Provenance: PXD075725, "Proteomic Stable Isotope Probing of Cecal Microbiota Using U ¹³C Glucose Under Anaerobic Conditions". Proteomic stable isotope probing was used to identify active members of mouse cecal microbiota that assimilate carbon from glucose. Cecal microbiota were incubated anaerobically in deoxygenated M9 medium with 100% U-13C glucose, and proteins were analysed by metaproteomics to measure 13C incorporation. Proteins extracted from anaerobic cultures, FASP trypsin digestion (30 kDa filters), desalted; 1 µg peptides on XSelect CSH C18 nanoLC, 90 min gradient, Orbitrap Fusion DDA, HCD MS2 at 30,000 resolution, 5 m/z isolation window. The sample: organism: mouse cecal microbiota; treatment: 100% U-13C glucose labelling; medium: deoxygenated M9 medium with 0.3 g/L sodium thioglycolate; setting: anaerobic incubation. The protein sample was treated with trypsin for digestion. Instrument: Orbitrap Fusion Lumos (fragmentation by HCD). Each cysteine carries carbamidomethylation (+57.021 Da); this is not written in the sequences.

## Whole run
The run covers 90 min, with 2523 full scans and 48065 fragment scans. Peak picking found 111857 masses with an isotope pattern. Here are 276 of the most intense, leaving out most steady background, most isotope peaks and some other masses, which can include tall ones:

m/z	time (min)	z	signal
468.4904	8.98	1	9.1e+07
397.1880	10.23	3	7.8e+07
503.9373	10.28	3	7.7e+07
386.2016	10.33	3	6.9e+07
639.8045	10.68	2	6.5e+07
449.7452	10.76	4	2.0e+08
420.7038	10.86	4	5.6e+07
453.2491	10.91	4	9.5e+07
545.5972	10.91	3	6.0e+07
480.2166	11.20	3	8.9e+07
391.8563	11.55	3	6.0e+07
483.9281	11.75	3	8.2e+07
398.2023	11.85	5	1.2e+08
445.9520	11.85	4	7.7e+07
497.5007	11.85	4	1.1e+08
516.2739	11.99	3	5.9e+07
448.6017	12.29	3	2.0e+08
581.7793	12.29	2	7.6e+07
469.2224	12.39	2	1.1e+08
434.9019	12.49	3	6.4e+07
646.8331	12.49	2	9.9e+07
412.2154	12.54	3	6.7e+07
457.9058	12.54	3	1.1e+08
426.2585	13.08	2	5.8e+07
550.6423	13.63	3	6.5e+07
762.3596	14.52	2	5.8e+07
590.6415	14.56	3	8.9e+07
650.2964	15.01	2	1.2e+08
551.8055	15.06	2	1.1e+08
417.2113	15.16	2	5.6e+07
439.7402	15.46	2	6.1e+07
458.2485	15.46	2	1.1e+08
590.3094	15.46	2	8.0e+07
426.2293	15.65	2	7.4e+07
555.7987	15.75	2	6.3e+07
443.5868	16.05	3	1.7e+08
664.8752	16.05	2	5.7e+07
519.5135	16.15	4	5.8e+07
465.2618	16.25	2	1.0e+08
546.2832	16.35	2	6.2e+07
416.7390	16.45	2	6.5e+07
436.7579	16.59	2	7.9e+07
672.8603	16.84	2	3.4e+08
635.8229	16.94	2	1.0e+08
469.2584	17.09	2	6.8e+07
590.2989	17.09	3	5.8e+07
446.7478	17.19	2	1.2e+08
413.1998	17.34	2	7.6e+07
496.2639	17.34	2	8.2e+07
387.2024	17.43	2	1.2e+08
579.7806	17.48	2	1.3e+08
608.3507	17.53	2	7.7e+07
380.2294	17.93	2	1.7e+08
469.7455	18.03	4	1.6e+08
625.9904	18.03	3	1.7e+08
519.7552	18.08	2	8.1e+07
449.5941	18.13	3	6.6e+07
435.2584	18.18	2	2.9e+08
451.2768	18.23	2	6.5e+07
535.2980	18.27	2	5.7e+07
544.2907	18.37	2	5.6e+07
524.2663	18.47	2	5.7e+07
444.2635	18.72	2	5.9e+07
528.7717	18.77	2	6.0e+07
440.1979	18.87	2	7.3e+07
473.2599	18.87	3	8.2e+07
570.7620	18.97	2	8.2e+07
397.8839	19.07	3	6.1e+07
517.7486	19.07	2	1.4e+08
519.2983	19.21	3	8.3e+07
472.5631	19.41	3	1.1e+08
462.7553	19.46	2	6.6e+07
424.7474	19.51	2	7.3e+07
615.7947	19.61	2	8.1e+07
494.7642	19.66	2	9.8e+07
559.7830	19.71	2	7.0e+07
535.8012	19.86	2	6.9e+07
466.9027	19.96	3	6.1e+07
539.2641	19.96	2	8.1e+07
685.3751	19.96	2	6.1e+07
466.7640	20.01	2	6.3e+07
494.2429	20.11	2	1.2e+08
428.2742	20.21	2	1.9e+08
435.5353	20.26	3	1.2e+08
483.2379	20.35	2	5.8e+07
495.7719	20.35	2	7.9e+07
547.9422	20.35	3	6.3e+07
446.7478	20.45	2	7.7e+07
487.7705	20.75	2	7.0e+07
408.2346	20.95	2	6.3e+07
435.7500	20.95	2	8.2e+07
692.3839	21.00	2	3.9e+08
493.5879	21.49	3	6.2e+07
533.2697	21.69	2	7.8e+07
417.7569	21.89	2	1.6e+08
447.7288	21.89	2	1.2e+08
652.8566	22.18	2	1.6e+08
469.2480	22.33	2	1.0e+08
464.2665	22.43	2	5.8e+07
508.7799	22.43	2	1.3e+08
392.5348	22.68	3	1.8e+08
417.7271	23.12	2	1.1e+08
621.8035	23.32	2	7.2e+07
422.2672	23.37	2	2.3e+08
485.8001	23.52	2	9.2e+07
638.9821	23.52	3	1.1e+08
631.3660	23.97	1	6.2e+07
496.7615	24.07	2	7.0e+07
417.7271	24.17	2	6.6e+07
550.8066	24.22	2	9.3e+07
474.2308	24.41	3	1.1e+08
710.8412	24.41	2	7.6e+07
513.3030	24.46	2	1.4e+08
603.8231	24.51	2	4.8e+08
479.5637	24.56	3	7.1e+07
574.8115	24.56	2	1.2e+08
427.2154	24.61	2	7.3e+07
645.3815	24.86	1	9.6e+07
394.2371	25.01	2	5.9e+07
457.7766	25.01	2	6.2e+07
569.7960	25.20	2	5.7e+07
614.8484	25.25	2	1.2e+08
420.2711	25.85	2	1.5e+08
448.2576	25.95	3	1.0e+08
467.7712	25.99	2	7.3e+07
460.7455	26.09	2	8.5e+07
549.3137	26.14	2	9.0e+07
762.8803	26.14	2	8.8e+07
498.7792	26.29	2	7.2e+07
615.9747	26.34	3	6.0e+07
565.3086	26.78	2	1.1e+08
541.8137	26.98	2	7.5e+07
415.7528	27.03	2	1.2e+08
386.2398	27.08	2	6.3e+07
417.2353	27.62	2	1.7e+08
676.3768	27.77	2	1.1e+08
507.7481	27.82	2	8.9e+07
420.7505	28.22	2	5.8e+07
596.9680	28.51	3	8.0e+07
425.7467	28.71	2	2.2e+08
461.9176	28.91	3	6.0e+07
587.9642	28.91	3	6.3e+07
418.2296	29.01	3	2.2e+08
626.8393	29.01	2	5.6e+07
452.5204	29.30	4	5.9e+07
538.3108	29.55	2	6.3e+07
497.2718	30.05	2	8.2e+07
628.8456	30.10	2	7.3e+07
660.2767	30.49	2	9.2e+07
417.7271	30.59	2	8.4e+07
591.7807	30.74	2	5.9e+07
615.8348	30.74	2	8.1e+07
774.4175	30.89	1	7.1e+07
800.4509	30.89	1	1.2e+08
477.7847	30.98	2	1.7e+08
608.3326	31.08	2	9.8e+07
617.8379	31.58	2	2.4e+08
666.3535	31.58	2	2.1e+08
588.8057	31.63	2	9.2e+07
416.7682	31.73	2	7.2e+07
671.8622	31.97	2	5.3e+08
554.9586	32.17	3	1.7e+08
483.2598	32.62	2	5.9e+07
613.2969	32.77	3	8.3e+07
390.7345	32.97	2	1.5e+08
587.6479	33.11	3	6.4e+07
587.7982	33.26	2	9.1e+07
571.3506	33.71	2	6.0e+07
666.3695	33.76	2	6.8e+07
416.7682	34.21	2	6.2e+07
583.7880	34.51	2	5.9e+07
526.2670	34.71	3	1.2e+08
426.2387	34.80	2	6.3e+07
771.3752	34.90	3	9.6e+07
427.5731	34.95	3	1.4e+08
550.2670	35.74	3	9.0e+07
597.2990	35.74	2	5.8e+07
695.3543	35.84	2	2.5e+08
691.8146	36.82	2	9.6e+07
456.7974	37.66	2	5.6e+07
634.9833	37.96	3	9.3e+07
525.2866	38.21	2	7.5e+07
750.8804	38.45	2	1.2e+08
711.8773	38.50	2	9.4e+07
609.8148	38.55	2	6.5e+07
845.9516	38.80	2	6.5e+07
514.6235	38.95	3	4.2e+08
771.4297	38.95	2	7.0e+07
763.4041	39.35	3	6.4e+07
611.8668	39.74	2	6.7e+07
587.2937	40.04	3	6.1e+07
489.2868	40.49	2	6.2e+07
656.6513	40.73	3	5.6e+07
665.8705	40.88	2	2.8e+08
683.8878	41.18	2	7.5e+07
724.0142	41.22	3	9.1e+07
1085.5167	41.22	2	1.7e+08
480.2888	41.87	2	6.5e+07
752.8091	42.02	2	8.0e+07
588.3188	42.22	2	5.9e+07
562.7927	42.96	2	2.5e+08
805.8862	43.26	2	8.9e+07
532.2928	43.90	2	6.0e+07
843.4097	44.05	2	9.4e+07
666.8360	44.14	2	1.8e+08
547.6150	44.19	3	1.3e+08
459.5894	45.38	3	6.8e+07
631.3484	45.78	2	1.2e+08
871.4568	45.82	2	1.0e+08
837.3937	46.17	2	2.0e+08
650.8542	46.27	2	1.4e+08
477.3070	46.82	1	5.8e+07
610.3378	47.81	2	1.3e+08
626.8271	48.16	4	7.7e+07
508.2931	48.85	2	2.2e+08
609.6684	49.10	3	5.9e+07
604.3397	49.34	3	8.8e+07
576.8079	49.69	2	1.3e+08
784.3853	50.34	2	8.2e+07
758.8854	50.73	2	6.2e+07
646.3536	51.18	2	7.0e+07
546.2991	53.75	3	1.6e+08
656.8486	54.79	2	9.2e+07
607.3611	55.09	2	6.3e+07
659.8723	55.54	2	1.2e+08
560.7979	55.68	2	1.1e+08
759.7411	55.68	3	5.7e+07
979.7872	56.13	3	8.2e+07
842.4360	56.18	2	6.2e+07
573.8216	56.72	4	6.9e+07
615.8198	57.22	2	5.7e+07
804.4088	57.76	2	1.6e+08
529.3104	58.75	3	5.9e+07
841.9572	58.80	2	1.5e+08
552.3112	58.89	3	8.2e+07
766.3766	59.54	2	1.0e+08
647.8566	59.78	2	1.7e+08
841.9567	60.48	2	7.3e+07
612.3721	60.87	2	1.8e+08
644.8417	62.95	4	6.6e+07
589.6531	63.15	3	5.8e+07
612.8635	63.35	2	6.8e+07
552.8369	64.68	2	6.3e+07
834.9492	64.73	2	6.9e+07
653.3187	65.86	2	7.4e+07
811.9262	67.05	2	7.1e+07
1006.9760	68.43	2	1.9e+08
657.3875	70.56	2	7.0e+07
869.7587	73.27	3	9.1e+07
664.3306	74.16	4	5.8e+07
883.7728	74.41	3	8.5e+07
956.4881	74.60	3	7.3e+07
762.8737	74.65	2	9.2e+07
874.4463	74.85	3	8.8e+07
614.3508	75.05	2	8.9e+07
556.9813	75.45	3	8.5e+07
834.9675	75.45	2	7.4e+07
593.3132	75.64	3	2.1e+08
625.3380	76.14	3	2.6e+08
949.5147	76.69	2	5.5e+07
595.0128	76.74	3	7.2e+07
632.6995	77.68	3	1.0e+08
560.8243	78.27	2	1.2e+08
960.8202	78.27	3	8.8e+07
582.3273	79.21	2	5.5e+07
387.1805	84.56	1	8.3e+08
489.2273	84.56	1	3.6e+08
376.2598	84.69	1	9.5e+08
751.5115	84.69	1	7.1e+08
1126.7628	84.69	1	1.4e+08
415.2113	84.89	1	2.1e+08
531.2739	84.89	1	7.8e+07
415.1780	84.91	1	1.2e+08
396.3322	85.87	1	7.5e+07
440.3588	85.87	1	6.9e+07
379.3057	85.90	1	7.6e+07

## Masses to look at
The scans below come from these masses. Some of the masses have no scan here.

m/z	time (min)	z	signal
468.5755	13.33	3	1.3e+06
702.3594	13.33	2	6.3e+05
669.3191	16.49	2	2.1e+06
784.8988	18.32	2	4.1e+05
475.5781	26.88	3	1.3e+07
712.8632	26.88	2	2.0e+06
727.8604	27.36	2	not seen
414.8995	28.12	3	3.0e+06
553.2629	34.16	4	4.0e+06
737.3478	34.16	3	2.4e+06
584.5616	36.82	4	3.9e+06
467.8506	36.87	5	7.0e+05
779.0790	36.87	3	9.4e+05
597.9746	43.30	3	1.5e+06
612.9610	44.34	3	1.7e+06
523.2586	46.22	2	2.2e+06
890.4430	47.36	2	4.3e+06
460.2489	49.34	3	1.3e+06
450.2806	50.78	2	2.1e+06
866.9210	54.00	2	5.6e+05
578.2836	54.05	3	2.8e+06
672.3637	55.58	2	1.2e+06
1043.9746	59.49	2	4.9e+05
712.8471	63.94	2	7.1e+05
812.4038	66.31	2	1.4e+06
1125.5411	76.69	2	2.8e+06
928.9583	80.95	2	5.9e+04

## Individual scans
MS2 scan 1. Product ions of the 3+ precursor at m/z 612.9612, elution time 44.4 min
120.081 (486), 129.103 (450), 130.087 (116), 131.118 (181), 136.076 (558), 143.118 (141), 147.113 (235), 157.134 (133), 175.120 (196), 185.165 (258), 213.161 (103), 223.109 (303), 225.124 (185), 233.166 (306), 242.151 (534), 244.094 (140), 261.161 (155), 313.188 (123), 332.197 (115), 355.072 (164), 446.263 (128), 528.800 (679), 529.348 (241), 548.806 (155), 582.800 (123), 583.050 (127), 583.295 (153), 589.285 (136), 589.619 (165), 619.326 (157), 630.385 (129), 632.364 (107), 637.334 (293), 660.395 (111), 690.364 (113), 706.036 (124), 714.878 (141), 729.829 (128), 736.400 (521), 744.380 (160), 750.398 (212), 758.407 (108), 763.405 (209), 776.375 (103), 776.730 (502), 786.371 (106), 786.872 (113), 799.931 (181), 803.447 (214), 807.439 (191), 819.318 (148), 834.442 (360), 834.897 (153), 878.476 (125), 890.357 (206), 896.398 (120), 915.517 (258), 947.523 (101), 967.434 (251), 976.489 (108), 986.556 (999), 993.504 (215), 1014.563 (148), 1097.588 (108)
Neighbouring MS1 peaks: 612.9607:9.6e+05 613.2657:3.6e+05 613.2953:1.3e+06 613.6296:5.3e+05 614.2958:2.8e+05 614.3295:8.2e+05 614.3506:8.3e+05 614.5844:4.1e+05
Possible peptides:
1. APNDEEYAIAMEDLKK - probable, 90%
Identified fragments:
mz,ion
129.103,y(1)-H2O
130.087,y(1)-NH3
136.076,immonium Y
147.113,y(1)
582.800,y(10)-NH3^2
589.285,y(15)^3
589.619,y(15)^3 iso1
632.364,y(5)
763.405,y(6)
819.318,b(7)
834.442,y(7)
834.897,y(14)^2
890.357,b(8)
947.523,y(8)

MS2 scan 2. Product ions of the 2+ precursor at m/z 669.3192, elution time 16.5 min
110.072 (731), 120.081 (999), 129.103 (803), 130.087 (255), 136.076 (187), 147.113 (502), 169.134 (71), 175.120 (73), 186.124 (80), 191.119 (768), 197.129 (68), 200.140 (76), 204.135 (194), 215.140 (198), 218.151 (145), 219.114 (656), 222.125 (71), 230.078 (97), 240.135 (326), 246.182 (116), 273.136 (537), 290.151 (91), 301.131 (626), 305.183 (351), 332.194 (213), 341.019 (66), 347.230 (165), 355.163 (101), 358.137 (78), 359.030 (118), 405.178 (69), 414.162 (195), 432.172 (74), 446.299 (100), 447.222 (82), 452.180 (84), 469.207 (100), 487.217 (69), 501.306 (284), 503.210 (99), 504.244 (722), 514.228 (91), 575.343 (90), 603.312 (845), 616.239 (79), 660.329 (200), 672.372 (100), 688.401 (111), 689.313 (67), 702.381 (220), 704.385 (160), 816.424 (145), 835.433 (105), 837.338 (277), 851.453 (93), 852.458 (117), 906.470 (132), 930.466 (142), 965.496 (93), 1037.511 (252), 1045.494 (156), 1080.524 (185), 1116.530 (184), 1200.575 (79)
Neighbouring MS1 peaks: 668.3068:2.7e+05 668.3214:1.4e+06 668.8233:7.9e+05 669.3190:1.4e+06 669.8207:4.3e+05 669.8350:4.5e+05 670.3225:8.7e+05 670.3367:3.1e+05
Possible peptides:
1. HYMAYGNPVTGK - confident, 99%
Identified fragments:
mz,ion
110.072,immonium H
129.103,y(1)-H2O
130.087,y(1)-NH3
136.076,immonium Y
147.113,y(1)
186.124,y(2)-H2O
204.135,y(2)
273.136,a(2)
301.131,b(2)
305.183,y(3)
414.162,b(3)-H2O
432.172,b(3)
501.306,y(5)
503.210,b(4)
672.372,y(7)
835.433,y(8)
837.338,b(7)
906.470,y(9)
1037.511,y(10)
1200.575,y(11)

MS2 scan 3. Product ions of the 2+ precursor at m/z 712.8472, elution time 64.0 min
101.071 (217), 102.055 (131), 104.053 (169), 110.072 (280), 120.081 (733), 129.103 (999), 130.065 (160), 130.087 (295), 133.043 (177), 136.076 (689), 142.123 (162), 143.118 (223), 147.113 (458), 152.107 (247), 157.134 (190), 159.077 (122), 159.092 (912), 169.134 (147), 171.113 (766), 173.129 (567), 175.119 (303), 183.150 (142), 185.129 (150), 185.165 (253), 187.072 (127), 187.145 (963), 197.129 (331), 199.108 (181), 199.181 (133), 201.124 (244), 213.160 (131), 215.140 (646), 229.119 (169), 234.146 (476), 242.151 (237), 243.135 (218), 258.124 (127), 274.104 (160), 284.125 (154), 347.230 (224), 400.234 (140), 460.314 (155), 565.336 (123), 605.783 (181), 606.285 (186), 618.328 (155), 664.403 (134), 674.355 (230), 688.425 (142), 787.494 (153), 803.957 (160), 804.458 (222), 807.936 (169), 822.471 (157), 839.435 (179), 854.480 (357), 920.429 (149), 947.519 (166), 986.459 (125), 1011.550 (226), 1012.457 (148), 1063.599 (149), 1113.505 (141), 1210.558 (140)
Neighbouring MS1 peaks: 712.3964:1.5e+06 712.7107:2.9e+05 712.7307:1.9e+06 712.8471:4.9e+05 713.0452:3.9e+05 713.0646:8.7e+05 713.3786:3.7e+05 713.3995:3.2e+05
Possible peptides:
1. TIPTFDMSQWAK - probable, 90%
Identified fragments:
mz,ion
101.071,immonium Q
104.053,immonium M
120.081,immonium F
129.103,y(1)-H2O
130.087,y(1)-NH3
147.113,y(1)
159.092,immonium W
187.145,a(2)
197.129,b(2)-H2O
201.124,y(2)-NH3
215.140,b(2)
605.783,y(10)^2
606.285,y(10)^2 iso1
1012.457,y(8)
1113.505,y(9)
1210.558,y(10)
Another precursor seems to contribute: IGAWTADKTKFEVVEILSK (3+), giving b(2) 171.113, y(2) 234.146, b(3) 242.151, y(3) 347.230, y(4) 460.314, y(6) 688.425, y(7) 787.494, y(9) 1063.599

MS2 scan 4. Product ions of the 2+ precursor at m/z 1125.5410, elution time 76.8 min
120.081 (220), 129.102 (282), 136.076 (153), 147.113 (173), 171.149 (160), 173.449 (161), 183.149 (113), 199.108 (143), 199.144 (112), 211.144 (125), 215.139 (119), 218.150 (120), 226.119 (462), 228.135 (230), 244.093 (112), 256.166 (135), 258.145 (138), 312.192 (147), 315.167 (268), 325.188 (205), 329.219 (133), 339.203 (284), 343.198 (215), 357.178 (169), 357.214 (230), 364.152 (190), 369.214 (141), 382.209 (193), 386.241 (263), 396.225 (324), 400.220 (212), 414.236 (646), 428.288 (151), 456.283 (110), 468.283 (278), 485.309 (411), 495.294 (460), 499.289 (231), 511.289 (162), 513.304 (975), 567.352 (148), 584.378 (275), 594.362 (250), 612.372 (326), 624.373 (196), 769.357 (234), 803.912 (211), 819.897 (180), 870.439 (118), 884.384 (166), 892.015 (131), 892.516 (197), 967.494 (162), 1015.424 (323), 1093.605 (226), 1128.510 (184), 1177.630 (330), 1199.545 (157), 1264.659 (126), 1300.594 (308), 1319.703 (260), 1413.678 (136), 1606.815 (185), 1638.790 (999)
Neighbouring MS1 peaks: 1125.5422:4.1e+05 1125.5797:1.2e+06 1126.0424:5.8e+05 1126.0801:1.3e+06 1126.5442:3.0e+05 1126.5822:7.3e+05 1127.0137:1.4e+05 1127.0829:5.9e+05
Possible peptides:
1. FTDFTGFDPEPQTNVFLFK - likely, 65%
Identified fragments:
mz,ion
120.081,immonium F
129.102,y(1)-H2O
147.113,y(1)
364.152,b(3)
870.439,y(15)^2
1093.605,y(9)
1319.703,y(11)

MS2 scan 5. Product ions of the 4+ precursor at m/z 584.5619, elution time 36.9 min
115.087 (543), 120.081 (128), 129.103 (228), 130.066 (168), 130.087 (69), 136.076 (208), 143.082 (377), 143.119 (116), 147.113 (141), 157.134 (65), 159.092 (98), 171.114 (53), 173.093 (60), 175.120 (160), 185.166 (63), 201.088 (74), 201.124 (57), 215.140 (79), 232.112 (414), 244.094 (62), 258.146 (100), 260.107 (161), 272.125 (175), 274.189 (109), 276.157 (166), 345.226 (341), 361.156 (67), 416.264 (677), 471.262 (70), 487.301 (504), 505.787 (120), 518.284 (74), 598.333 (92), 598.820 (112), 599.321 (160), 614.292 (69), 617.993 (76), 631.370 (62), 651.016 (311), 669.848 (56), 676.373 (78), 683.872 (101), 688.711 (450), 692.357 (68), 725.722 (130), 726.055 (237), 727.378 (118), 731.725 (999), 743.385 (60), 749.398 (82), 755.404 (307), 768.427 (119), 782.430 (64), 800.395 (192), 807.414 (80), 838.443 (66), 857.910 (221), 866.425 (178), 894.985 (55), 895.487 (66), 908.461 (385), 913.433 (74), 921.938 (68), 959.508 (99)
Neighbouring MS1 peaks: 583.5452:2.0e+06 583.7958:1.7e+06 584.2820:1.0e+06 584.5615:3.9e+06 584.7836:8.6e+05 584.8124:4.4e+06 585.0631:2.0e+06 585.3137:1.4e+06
Possible peptides:
1. AAEIVRAEEGLADNKHILEEK - confident, 99%
Identified fragments:
mz,ion
115.087,a(2)
129.103,y(1)-H2O
130.087,y(1)-NH3
143.082,b(2)
143.119,internal GL-CO
147.113,y(1)
171.114,internal GL
173.093,internal AE-CO
201.088,internal AE
258.146,y(2)-H2O
272.125,b(3)
276.157,y(2)
505.787,y(8)^2
518.284,y(4)
598.820,y(10)^2
599.321,y(10)^2 iso1
617.993,y(16)^3
631.370,y(5)
651.016,y(17)^3
683.872,y(12)^2
688.711,y(18)^3
731.725,y(19)^3
755.404,y(20)^3
768.427,y(6)
Another precursor seems to contribute: AGVDRDIKVQDWTDDQAAAVR (4+), giving y(1) 175.120, y(2) 274.189, y(3) 345.226, y(4) 416.264, y(5) 487.301, b(6) 614.292, b(7) 727.378

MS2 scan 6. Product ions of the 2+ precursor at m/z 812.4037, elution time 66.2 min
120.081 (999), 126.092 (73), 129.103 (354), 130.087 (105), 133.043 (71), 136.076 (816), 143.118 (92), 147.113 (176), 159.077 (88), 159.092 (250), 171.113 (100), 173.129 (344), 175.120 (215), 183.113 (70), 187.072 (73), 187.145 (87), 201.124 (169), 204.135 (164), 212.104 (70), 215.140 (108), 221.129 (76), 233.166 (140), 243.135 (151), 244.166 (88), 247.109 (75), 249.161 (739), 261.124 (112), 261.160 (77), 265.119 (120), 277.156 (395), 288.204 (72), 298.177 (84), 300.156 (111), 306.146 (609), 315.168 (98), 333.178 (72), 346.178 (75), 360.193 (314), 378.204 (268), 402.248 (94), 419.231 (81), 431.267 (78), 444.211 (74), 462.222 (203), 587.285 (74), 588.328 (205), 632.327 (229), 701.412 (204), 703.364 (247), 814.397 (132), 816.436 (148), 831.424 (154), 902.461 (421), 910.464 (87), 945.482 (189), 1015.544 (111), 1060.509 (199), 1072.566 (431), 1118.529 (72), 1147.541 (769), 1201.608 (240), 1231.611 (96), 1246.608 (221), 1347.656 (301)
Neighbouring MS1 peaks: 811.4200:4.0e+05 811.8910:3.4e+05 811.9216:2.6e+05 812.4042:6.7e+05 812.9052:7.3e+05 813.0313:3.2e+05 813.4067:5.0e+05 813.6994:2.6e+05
Possible peptides:
1. IYTVSDEDIWNLR - confident, 99%
Identified fragments:
mz,ion
136.076,immonium Y
159.092,immonium W
173.129,internal TV-CO
175.120,y(1)
183.113,internal TV-H2O
201.124,internal TV
247.109,internal YT-H2O
249.161,a(2)
265.119,internal YT
277.156,b(2)
288.204,y(2)
360.193,b(3)-H2O
378.204,b(3)
402.248,y(3)
588.328,y(4)
701.412,y(5)
816.436,y(6)
945.482,y(7)
1060.509,y(8)
1147.541,y(9)
1246.608,y(10)
1347.656,y(11)

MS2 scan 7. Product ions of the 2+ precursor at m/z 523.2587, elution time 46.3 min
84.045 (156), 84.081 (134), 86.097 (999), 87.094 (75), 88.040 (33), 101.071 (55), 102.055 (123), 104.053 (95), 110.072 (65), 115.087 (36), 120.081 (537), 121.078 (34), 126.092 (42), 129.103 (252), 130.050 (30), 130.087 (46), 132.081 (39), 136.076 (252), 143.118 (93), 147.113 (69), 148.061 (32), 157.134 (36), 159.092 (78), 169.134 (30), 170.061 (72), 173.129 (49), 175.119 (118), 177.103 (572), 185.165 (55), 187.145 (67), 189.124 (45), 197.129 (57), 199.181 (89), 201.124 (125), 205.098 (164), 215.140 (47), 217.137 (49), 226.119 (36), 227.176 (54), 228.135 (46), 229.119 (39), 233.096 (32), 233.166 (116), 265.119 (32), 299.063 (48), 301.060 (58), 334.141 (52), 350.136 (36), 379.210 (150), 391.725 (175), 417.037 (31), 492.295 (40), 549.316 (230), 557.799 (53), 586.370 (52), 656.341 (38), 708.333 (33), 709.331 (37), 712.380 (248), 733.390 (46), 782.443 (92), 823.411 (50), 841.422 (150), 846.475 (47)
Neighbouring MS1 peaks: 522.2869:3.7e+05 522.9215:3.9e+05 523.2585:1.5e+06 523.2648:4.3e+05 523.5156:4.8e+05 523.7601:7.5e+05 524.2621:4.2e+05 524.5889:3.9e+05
Possible peptides:
1. GFEYGIGFR - confident, 99%
Identified fragments:
mz,ion
84.045,immonium E-H2O
86.097,immonium L/I
102.055,immonium E
120.081,immonium F
136.076,immonium Y
175.119,y(1)
177.103,a(2)
205.098,b(2)
228.135,internal GIG
334.141,b(3)
350.136,internal EYG
379.210,y(3)
492.295,y(4)
549.316,y(5)
712.380,y(6)
823.411,y(7)-H2O
841.422,y(7)

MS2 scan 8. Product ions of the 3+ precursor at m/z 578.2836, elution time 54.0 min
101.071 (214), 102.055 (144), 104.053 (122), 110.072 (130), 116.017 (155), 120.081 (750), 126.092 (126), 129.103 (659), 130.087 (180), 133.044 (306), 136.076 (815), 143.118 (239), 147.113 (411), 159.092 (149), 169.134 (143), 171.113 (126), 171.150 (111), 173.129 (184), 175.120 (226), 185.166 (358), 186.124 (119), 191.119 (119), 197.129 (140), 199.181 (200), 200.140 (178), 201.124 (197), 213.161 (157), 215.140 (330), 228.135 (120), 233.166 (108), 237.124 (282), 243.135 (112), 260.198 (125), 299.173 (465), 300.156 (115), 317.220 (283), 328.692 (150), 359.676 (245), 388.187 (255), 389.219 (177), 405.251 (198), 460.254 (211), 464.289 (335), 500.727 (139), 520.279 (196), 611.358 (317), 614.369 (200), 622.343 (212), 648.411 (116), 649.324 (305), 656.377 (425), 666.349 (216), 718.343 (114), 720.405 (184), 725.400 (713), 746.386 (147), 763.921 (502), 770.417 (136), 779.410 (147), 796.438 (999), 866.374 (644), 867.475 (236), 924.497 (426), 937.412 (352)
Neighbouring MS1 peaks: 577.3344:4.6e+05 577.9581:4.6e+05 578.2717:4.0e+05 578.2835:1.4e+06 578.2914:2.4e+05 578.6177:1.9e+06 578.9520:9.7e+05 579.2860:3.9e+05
Possible peptides:
1. KYIDECGAANFFGIK - confident, 99%
Identified fragments:
mz,ion
102.055,immonium E
120.081,immonium F
129.103,y(1)-H2O
130.087,y(1)-NH3
133.044,immonium C(cam)
136.076,immonium Y
143.118,internal GI-CO
147.113,y(1)
171.113,internal GI
260.198,y(2)
317.220,y(3)
405.251,b(3)
464.289,y(4)
520.279,b(4)
611.358,y(5)
649.324,b(5)
725.400,y(6)
779.410,y(7)-NH3
796.438,y(7)
866.374,b(7)
867.475,y(8)
924.497,y(9)
937.412,b(8)

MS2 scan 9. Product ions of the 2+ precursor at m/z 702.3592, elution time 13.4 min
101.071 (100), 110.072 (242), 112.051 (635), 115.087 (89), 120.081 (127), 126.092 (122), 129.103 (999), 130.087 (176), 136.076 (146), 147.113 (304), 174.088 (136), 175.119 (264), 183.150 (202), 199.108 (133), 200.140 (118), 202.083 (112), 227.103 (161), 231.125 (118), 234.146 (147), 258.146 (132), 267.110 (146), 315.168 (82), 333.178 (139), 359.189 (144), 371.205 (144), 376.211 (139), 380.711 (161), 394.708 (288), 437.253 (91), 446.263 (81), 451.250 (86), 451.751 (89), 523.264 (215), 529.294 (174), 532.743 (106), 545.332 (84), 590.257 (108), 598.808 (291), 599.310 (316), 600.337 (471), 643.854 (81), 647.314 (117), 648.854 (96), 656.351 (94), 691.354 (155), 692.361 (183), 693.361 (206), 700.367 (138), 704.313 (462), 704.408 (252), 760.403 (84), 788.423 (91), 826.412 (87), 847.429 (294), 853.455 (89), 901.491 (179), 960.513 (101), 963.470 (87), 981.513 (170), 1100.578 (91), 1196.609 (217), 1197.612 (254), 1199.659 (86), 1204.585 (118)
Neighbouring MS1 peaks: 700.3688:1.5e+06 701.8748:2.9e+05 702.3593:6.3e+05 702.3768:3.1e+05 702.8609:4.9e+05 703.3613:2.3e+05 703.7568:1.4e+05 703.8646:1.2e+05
Possible peptides:
1. KADELSLSQQER - probable, 90%
Identified fragments:
mz,ion
101.071,immonium Q
175.119,y(1)
200.140,b(2)
315.168,b(3)
647.314,y(5)
693.361,p-H2O^2
760.403,y(6)
847.429,y(7)
960.513,y(8)
1204.585,y(10)
Another precursor seems to contribute: NSPSDNKIVLGEK (2+), giving y(1) 147.113, b(2) 202.083, y(3) 333.178, y(4) 446.263, y(5) 545.332, y(11) 1199.659

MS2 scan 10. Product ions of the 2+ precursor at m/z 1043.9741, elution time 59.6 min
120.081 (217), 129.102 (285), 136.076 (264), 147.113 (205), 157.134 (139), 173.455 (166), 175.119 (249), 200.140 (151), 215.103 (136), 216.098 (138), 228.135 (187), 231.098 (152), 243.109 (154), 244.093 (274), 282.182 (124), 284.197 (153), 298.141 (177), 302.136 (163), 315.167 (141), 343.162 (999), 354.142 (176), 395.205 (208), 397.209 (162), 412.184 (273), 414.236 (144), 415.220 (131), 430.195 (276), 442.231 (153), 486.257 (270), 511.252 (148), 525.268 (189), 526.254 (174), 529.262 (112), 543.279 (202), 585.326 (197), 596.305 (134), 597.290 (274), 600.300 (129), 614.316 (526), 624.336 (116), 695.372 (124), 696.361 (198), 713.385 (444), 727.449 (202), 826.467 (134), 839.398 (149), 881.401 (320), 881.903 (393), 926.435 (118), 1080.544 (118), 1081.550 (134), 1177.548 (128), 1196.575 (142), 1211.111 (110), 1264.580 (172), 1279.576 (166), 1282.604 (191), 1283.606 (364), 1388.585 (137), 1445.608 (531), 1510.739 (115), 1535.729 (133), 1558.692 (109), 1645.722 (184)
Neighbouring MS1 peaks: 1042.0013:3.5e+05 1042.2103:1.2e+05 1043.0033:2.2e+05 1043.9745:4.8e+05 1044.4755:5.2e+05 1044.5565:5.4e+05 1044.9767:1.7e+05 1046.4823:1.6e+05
Possible peptides:
1. VDQVSIGSCTNSGFEDLMK - confident, 99%
Identified fragments:
mz,ion
120.081,immonium F
129.102,y(1)-H2O
147.113,y(1)
215.103,b(2)
315.167,a(3)
343.162,b(3)
414.236,a(4)
430.195,internal DQVS
442.231,b(4)
511.252,b(5)-H2O
529.262,b(5)
624.336,b(6)-H2O
839.398,y(7)
926.435,y(8)
1388.585,y(12)
1445.608,y(13)
1558.692,y(14)
1645.722,y(15)

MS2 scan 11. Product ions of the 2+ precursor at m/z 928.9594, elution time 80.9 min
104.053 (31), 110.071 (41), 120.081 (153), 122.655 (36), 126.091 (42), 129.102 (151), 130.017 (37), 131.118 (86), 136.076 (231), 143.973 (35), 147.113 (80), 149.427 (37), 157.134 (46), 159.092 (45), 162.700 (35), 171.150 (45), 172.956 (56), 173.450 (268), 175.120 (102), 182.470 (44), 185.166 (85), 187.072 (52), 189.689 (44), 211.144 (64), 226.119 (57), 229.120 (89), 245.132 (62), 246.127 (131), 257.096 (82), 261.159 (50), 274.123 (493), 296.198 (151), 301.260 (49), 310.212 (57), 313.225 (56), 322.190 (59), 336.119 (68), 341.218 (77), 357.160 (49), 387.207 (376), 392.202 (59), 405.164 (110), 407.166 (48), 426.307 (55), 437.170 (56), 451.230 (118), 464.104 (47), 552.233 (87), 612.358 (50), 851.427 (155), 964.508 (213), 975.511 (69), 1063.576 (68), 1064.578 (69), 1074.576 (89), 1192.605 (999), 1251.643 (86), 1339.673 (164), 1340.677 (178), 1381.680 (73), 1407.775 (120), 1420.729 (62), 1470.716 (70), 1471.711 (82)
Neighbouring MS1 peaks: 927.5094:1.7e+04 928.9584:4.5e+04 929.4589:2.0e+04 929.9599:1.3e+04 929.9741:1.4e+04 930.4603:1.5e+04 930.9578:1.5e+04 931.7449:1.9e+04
Possible peptides:
1. LCIMFPMIATIDEFR - confident, 99%
Identified fragments:
mz,ion
104.053,immonium M
120.081,immonium F
175.120,y(1)
229.120,internal ID
245.132,internal IM
246.127,a(2)
274.123,b(2)
322.190,y(2)
387.207,b(3)
392.202,internal IMF
405.164,internal CIM
451.230,y(3)
552.233,internal CIMF
851.427,y(7)
964.508,y(8)
1192.605,y(10)
1339.673,y(11)
1340.677,y(11) iso1
1470.716,y(12)
1471.711,y(12) iso1

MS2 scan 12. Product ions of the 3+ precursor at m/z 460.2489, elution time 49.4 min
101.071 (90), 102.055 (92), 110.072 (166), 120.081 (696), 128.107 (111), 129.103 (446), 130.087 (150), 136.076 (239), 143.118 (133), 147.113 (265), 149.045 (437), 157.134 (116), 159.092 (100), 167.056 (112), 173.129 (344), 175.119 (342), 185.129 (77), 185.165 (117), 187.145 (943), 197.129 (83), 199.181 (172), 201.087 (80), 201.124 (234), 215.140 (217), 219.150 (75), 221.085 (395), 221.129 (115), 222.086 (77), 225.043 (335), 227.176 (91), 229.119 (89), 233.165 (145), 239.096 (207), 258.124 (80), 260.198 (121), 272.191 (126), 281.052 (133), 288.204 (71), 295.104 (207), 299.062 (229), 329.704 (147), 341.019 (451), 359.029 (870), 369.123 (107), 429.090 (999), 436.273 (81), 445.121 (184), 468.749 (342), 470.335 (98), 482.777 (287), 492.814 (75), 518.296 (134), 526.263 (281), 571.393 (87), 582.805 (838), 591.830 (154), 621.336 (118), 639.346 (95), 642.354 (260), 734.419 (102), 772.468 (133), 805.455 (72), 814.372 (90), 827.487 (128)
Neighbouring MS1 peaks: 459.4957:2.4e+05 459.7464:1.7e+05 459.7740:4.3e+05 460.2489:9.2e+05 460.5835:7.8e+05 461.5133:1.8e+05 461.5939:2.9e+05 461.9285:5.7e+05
Possible peptides:
1. TLLDYDDVLRR - confident, 99%
Identified fragments:
mz,ion
136.076,immonium Y
175.119,y(1)
187.145,a(2)
197.129,b(2)-H2O
215.140,b(2)
272.191,y(4)^2
329.704,y(5)^2
468.749,y(7)^2
526.263,y(8)^2
582.805,y(9)^2
639.346,y(10)^2

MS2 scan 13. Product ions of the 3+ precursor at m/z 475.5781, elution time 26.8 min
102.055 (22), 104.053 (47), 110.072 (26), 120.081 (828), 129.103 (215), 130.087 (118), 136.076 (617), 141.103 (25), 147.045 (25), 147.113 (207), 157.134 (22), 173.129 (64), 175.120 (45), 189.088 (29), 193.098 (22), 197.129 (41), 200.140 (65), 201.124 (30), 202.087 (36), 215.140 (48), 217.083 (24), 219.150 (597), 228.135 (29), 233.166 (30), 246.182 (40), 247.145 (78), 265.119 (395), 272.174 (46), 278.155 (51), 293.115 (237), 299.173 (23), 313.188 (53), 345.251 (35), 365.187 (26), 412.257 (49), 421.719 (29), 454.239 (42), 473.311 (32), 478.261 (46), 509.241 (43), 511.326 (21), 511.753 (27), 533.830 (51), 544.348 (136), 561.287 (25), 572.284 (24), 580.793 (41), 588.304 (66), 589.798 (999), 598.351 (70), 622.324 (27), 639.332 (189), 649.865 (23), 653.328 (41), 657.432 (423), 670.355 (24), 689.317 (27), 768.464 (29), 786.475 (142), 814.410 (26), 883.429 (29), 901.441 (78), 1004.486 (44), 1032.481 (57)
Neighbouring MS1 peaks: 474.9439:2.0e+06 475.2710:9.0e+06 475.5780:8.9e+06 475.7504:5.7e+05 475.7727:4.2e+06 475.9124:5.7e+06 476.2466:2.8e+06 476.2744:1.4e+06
Possible peptides:
1. FVGVDREIGSSMK - confident, 99%
Identified fragments:
mz,ion
102.055,immonium E
104.053,immonium M
120.081,immonium F
129.103,y(1)-H2O
130.087,y(1)-NH3
147.113,y(1)
219.150,a(2)
247.145,b(2)
278.155,y(2)
365.187,y(3)
454.239,y(8)^2
509.241,y(5)
511.753,y(9)^2
561.287,y(10)^2
580.793,y(11)-H2O^2
589.798,y(11)^2
622.324,y(6)
639.332,y(12)^2
1004.486,y(9)-H2O
Another precursor seems to contribute: YELAQVVK (2+), giving y(2) 246.182, b(2) 293.115, y(3) 345.251, y(4) 473.311, y(5) 544.348, y(6) 657.432, y(7) 786.475

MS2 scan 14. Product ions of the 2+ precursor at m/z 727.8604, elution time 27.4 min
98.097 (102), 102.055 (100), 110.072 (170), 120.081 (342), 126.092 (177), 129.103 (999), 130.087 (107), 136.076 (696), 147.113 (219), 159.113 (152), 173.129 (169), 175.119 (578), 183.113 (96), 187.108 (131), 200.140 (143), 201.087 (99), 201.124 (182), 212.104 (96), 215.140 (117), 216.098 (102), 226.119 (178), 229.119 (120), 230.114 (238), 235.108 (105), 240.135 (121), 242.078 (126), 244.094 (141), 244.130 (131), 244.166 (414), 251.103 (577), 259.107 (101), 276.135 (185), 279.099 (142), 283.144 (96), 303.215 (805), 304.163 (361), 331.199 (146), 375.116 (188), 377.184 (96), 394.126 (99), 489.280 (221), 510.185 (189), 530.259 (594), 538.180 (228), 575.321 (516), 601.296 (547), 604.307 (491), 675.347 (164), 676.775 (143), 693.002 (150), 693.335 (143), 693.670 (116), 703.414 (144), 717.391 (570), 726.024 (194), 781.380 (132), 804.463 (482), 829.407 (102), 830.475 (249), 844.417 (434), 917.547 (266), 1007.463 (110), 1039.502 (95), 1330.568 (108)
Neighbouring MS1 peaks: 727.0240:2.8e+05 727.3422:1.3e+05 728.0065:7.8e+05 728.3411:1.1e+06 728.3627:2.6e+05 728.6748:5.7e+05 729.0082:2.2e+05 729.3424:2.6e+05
Possible peptides:
1. GSDDYITKPFSPK - confident, 99%
Identified fragments:
mz,ion
120.081,immonium F
129.103,y(1)-H2O
130.087,y(1)-NH3
136.076,immonium Y
147.113,y(1)
242.078,b(3)-H2O
244.166,y(2)
331.199,y(3)
375.116,b(4)
394.126,internal DDY
510.185,a(5)
538.180,b(5)
575.321,y(5)
703.414,y(6)
804.463,y(7)
917.547,y(8)

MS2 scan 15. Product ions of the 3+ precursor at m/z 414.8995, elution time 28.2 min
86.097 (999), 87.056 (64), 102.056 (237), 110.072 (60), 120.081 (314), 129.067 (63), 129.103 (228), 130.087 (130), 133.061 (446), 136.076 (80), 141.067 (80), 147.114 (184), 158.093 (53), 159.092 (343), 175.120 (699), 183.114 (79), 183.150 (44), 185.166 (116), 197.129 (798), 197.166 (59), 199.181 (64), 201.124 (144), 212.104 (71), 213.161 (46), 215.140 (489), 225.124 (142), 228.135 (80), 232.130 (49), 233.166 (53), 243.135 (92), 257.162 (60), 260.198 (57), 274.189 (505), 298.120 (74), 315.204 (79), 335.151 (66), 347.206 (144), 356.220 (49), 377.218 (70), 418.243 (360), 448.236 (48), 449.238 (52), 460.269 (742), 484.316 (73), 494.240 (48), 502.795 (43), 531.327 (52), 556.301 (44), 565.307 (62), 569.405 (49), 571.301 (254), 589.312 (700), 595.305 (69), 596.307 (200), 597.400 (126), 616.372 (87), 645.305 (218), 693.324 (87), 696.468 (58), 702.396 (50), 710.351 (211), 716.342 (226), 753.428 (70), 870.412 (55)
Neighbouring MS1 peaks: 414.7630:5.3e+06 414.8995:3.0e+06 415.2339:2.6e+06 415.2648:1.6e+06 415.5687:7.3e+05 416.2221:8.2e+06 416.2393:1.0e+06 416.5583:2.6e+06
Possible peptides:
1. IGTAFHDGALLK - confident, 98%
Identified fragments:
mz,ion
86.097,immonium L/I
110.072,immonium H
120.081,immonium F
129.103,y(1)-H2O
130.087,y(1)-NH3
147.114,y(1)
260.198,y(2)
377.218,y(7)^2
484.316,y(5)-NH3
556.301,y(11)-H2O^2
565.307,y(11)^2
616.372,y(6)
753.428,y(7)
870.412,b(9)

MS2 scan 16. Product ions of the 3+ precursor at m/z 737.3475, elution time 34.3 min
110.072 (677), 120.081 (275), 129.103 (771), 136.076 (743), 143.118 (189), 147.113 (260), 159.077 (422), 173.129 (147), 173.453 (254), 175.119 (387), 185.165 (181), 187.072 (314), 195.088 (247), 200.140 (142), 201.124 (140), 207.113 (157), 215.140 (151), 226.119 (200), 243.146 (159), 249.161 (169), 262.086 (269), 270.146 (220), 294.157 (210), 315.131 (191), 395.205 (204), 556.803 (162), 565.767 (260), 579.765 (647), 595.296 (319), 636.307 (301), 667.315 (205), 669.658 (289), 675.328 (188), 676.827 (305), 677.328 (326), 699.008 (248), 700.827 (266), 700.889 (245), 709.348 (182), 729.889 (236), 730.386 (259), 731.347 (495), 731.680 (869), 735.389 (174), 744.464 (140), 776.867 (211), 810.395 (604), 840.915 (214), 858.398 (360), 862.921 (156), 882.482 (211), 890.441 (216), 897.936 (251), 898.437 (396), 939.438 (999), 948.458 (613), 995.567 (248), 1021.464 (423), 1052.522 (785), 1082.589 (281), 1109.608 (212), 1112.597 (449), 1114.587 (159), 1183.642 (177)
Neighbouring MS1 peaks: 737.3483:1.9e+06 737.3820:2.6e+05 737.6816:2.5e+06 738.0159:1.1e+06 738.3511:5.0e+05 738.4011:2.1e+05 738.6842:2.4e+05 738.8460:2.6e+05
Possible peptides: no reliable match

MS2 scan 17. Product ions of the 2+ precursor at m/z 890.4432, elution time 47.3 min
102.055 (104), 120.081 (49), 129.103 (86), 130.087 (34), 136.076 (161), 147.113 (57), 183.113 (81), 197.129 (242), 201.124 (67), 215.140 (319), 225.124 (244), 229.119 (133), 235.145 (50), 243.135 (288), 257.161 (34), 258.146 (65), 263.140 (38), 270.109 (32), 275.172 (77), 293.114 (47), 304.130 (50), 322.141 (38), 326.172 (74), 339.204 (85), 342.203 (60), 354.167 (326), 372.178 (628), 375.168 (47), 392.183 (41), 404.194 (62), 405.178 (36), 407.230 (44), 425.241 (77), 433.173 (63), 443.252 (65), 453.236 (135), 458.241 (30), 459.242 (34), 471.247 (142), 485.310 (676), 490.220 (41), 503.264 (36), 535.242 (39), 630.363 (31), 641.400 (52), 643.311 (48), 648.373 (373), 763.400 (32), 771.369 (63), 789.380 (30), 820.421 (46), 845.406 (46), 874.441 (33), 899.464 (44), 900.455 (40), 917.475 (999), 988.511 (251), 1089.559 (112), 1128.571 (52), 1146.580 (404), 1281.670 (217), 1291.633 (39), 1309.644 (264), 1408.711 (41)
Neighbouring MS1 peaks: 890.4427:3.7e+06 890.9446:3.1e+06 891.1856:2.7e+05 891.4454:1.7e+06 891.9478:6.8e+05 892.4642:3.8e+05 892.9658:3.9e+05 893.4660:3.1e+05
Possible peptides:
1. ELEVYGTAPGDYPLQK - confident, 99%
Identified fragments:
mz,ion
102.055,a(1)
129.103,y(1)-H2O
130.087,y(1)-NH3
136.076,immonium Y
147.113,y(1)
201.124,internal EV-CO
215.140,a(2)
225.124,b(2)-H2O
229.119,internal EV
235.145,internal VY-CO
243.135,b(2)
257.161,y(2)-H2O
258.146,y(2)-NH3
263.140,internal VY
270.109,internal PGD
275.172,y(2)
304.130,internal YGT-H2O
322.141,internal YGT
339.204,internal PLQ
342.203,internal LEV
354.167,b(3)-H2O
372.178,b(3)
392.183,internal EVY
433.173,internal PGDY
443.252,a(4)
453.236,b(4)-H2O
459.242,y(8)^2
471.247,b(4)
485.310,y(4)
643.311,internal PGDYPL
648.373,y(5)
763.400,y(6)
820.421,y(7)
845.406,b(8)-H2O
899.464,y(8)-H2O
900.455,y(8)-NH3
917.475,y(8)
988.511,y(9)
1089.559,y(10)
1128.571,y(11)-H2O
1146.580,y(11)
1291.633,y(12)-H2O
1309.644,y(12)
1408.711,y(13)

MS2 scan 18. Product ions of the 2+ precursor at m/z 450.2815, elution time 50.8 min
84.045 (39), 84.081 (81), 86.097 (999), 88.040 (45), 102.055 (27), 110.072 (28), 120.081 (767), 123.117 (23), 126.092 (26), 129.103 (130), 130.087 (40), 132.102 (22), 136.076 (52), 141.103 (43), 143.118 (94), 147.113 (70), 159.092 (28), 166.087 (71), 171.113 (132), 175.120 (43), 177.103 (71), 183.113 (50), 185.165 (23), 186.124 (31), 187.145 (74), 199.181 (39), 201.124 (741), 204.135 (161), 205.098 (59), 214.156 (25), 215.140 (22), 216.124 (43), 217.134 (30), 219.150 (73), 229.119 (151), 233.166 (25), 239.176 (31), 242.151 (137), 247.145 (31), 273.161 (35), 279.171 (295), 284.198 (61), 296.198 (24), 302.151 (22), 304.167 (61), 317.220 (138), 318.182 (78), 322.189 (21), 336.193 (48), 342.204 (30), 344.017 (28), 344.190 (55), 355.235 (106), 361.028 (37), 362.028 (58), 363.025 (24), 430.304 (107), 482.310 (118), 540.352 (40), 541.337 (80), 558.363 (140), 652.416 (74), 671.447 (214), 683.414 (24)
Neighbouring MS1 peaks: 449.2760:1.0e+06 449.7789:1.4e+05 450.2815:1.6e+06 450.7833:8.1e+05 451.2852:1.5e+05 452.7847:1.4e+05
Possible peptides:
1. DLIQIIGK - probable, 95%
Identified fragments:
mz,ion
84.045,immonium Q-NH3
84.081,immonium K-NH3
86.097,immonium L/I
88.040,a(1)
129.103,y(1)-H2O
130.087,y(1)-NH3
143.118,internal IG-CO
147.113,y(1)
171.113,internal IG
186.124,y(2)-H2O
201.124,a(2)
204.135,y(2)
214.156,internal IQ-CO
229.119,b(2)
242.151,internal IQ
284.198,internal IIG
317.220,y(3)
342.204,b(3)
355.235,internal LIQ
430.304,y(4)
541.337,y(5)-NH3
558.363,y(5)
671.447,y(6)

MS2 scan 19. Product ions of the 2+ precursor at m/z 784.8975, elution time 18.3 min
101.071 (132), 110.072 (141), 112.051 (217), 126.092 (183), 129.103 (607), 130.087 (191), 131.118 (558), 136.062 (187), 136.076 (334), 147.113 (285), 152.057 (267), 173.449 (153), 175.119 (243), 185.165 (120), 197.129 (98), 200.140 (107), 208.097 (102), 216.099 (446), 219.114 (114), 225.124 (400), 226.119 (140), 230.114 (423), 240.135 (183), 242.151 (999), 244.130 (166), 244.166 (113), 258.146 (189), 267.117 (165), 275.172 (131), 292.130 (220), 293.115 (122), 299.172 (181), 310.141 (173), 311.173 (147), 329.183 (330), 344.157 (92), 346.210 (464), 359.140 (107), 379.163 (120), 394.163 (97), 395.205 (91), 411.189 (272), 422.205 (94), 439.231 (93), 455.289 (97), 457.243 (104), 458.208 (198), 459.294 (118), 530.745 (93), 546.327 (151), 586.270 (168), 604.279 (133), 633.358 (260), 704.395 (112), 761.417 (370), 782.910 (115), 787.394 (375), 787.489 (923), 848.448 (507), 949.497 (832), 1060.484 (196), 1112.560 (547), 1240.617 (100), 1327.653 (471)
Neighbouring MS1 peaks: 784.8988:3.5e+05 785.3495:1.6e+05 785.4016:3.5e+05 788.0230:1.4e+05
Possible peptides:
1. LQSQYTSGASSIAQK - confident, 99%
Identified fragments:
mz,ion
101.071,immonium Q
129.103,y(1)-H2O
130.087,y(1)-NH3
136.076,immonium Y
147.113,y(1)
216.099,internal QS
225.124,b(2)-NH3
242.151,b(2)
258.146,y(2)-NH3
275.172,y(2)
292.130,internal QY
311.173,b(3)-H2O
329.183,b(3)
344.157,internal QSQ
346.210,y(3)
379.163,internal SQY
439.231,b(4)-H2O
457.243,b(4)
459.294,y(4)
546.327,y(5)
633.358,y(6)
704.395,y(7)
761.417,y(8)
848.448,y(9)
949.497,y(10)
1112.560,y(11)
1240.617,y(12)
1327.653,y(13)

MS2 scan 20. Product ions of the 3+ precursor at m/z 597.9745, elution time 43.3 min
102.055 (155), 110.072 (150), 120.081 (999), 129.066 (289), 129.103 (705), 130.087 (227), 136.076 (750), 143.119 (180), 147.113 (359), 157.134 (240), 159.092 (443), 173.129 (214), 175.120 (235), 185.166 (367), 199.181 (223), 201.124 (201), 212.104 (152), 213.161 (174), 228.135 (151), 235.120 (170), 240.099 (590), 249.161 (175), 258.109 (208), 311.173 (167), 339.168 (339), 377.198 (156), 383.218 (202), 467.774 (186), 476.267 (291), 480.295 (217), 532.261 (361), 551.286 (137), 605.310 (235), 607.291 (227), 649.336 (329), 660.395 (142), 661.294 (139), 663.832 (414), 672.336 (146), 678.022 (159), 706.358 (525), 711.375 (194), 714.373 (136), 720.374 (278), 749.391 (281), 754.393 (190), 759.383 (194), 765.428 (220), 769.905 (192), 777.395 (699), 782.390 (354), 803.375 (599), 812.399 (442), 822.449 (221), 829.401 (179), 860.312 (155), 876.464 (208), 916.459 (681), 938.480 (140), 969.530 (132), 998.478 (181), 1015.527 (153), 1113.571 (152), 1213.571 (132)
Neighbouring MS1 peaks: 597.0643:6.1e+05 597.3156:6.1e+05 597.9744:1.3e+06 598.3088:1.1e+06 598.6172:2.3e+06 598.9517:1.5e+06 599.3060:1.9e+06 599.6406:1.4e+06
Possible peptides:
1. VREETGMLVATEVAMR - confident, 99%
Identified fragments:
mz,ion
102.055,immonium E
175.120,y(1)
377.198,y(3)
476.267,y(4)
605.310,y(5)
672.336,b(6)
706.358,y(6)
759.383,y(7)-H2O
777.395,y(7)
803.375,b(7)
876.464,y(8)
916.459,b(8)
1015.527,b(9)
Another precursor seems to contribute: EKGCAVFTPSSIGSFGPSTPHVK (4+), giving y(1) 147.113, y(4) 480.295, y(7) 765.428, y(8) 822.449, y(11) 1113.571

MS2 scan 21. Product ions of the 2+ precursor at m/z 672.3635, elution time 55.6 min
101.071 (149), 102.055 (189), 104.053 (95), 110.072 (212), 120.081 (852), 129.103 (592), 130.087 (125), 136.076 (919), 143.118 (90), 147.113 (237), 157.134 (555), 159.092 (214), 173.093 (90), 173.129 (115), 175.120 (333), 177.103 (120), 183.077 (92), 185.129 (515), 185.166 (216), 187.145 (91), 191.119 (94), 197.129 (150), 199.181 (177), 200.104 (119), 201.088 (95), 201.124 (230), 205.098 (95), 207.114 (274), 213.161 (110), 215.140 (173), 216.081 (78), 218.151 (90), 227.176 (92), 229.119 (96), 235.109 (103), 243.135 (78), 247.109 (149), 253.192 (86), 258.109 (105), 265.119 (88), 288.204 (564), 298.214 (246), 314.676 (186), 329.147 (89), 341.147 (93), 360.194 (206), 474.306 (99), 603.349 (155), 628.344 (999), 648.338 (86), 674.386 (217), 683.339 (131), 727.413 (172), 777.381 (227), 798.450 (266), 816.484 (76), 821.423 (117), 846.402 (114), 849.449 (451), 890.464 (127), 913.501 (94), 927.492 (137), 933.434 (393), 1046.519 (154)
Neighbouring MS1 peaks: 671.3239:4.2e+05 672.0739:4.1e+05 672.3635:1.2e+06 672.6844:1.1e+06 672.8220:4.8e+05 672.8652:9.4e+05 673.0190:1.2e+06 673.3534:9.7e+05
Possible peptides:
1. IALLSYSSFGSAK - confident, 99%
Identified fragments:
mz,ion
120.081,immonium F
129.103,y(1)-H2O
130.087,y(1)-NH3
136.076,immonium Y
147.113,y(1)
157.134,a(2)
185.129,b(2)
201.124,y(2)-NH3
218.151,y(2)
298.214,b(3)
683.339,y(7)
846.402,y(8)
933.434,y(9)
1046.519,y(10)

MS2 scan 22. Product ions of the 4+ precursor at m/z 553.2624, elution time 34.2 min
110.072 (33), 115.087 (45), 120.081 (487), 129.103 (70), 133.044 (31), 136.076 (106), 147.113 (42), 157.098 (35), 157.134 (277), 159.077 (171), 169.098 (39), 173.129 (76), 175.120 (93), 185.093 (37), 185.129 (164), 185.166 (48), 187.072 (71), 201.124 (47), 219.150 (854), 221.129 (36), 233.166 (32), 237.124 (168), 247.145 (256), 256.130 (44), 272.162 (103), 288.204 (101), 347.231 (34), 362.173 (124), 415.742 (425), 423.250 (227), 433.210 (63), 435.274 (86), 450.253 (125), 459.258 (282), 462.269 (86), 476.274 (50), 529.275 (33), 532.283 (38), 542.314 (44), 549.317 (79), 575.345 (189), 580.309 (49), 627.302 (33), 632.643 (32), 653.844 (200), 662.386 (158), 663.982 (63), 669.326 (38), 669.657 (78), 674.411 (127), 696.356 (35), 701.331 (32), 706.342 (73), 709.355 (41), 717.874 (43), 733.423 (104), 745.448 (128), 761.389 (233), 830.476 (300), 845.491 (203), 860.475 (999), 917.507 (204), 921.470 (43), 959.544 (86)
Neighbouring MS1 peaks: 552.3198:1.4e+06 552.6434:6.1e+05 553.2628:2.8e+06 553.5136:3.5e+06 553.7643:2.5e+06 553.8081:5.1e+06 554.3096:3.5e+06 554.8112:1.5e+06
Possible peptides: none found

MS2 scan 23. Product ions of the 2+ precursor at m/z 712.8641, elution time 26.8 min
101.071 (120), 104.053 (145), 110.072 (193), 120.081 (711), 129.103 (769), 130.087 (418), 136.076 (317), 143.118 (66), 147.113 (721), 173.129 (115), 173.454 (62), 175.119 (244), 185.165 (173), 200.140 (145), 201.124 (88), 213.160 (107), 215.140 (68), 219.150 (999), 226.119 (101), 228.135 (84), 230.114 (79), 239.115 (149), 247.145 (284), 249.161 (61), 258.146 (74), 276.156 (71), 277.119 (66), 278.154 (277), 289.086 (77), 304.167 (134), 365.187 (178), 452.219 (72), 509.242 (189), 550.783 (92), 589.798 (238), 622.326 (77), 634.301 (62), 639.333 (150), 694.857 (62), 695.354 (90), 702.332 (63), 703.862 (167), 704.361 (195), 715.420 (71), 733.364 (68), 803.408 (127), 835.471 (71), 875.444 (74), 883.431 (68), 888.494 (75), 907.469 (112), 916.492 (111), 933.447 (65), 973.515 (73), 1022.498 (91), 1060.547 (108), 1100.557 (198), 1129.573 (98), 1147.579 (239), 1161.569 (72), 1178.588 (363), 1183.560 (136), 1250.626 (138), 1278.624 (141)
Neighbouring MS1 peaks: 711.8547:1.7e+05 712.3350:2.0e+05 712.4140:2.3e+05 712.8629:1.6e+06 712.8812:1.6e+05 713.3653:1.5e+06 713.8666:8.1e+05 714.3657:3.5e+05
Same neutral mass as scan 13, at another charge and at about the same time. Shared peaks include scan 13's b(2), y(1), y(2), y(3), y(5), y(6), y(11)^2 and y(12)^2.
Possible peptides:
1. FVGVDREIGSSMK - confident, 99%
Identified fragments:
mz,ion
104.053,immonium M
120.081,immonium F
129.103,y(1)-H2O
130.087,y(1)-NH3
147.113,y(1)
219.150,a(2)
247.145,b(2)
258.146,internal IGS
278.154,y(2)
304.167,b(3)
365.187,y(3)
452.219,y(4)
509.242,y(5)
589.798,y(11)^2
622.326,y(6)
639.333,y(12)^2
703.862,p-H2O^2
704.361,p-H2O^2 iso1
733.364,y(7)-H2O
803.408,b(7)
888.494,a(8)
907.469,y(8)
916.492,b(8)
973.515,b(9)
1022.498,y(9)
1060.547,b(10)
1129.573,b(11)-H2O
1147.579,b(11)
1161.569,y(11)-NH3
1178.588,y(11)
1250.626,a(12)
1278.624,b(12)

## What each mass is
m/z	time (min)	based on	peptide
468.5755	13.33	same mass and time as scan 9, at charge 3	KADELSLSQQER
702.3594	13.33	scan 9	KADELSLSQQER
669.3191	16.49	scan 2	HYMAYGNPVTGK
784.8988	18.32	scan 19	LQSQYTSGASSIAQK
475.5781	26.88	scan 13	FVGVDREIGSSMK
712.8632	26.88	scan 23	FVGVDREIGSSMK
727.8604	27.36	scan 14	GSDDYITKPFSPK
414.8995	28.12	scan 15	IGTAFHDGALLK
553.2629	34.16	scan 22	no label
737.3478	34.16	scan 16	no label
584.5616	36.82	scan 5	AAEIVRAEEGLADNKHILEEK
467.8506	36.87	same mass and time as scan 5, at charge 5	AAEIVRAEEGLADNKHILEEK
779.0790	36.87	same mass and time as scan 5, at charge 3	AAEIVRAEEGLADNKHILEEK
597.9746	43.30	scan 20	VREETGMLVATEVAMR
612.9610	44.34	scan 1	APNDEEYAIAMEDLKK
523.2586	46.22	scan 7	GFEYGIGFR
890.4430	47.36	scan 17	ELEVYGTAPGDYPLQK
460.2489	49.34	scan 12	TLLDYDDVLRR
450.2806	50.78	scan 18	DLIQIIGK
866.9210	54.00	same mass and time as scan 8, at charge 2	KYIDECGAANFFGIK
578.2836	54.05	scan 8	KYIDECGAANFFGIK
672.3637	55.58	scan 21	IALLSYSSFGSAK
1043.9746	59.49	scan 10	VDQVSIGSCTNSGFEDLMK
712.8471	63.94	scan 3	TIPTFDMSQWAK
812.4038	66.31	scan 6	IYTVSDEDIWNLR
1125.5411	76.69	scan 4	FTDFTGFDPEPQTNVFLFK (uncertain)
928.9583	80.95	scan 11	LCIMFPMIATIDEFR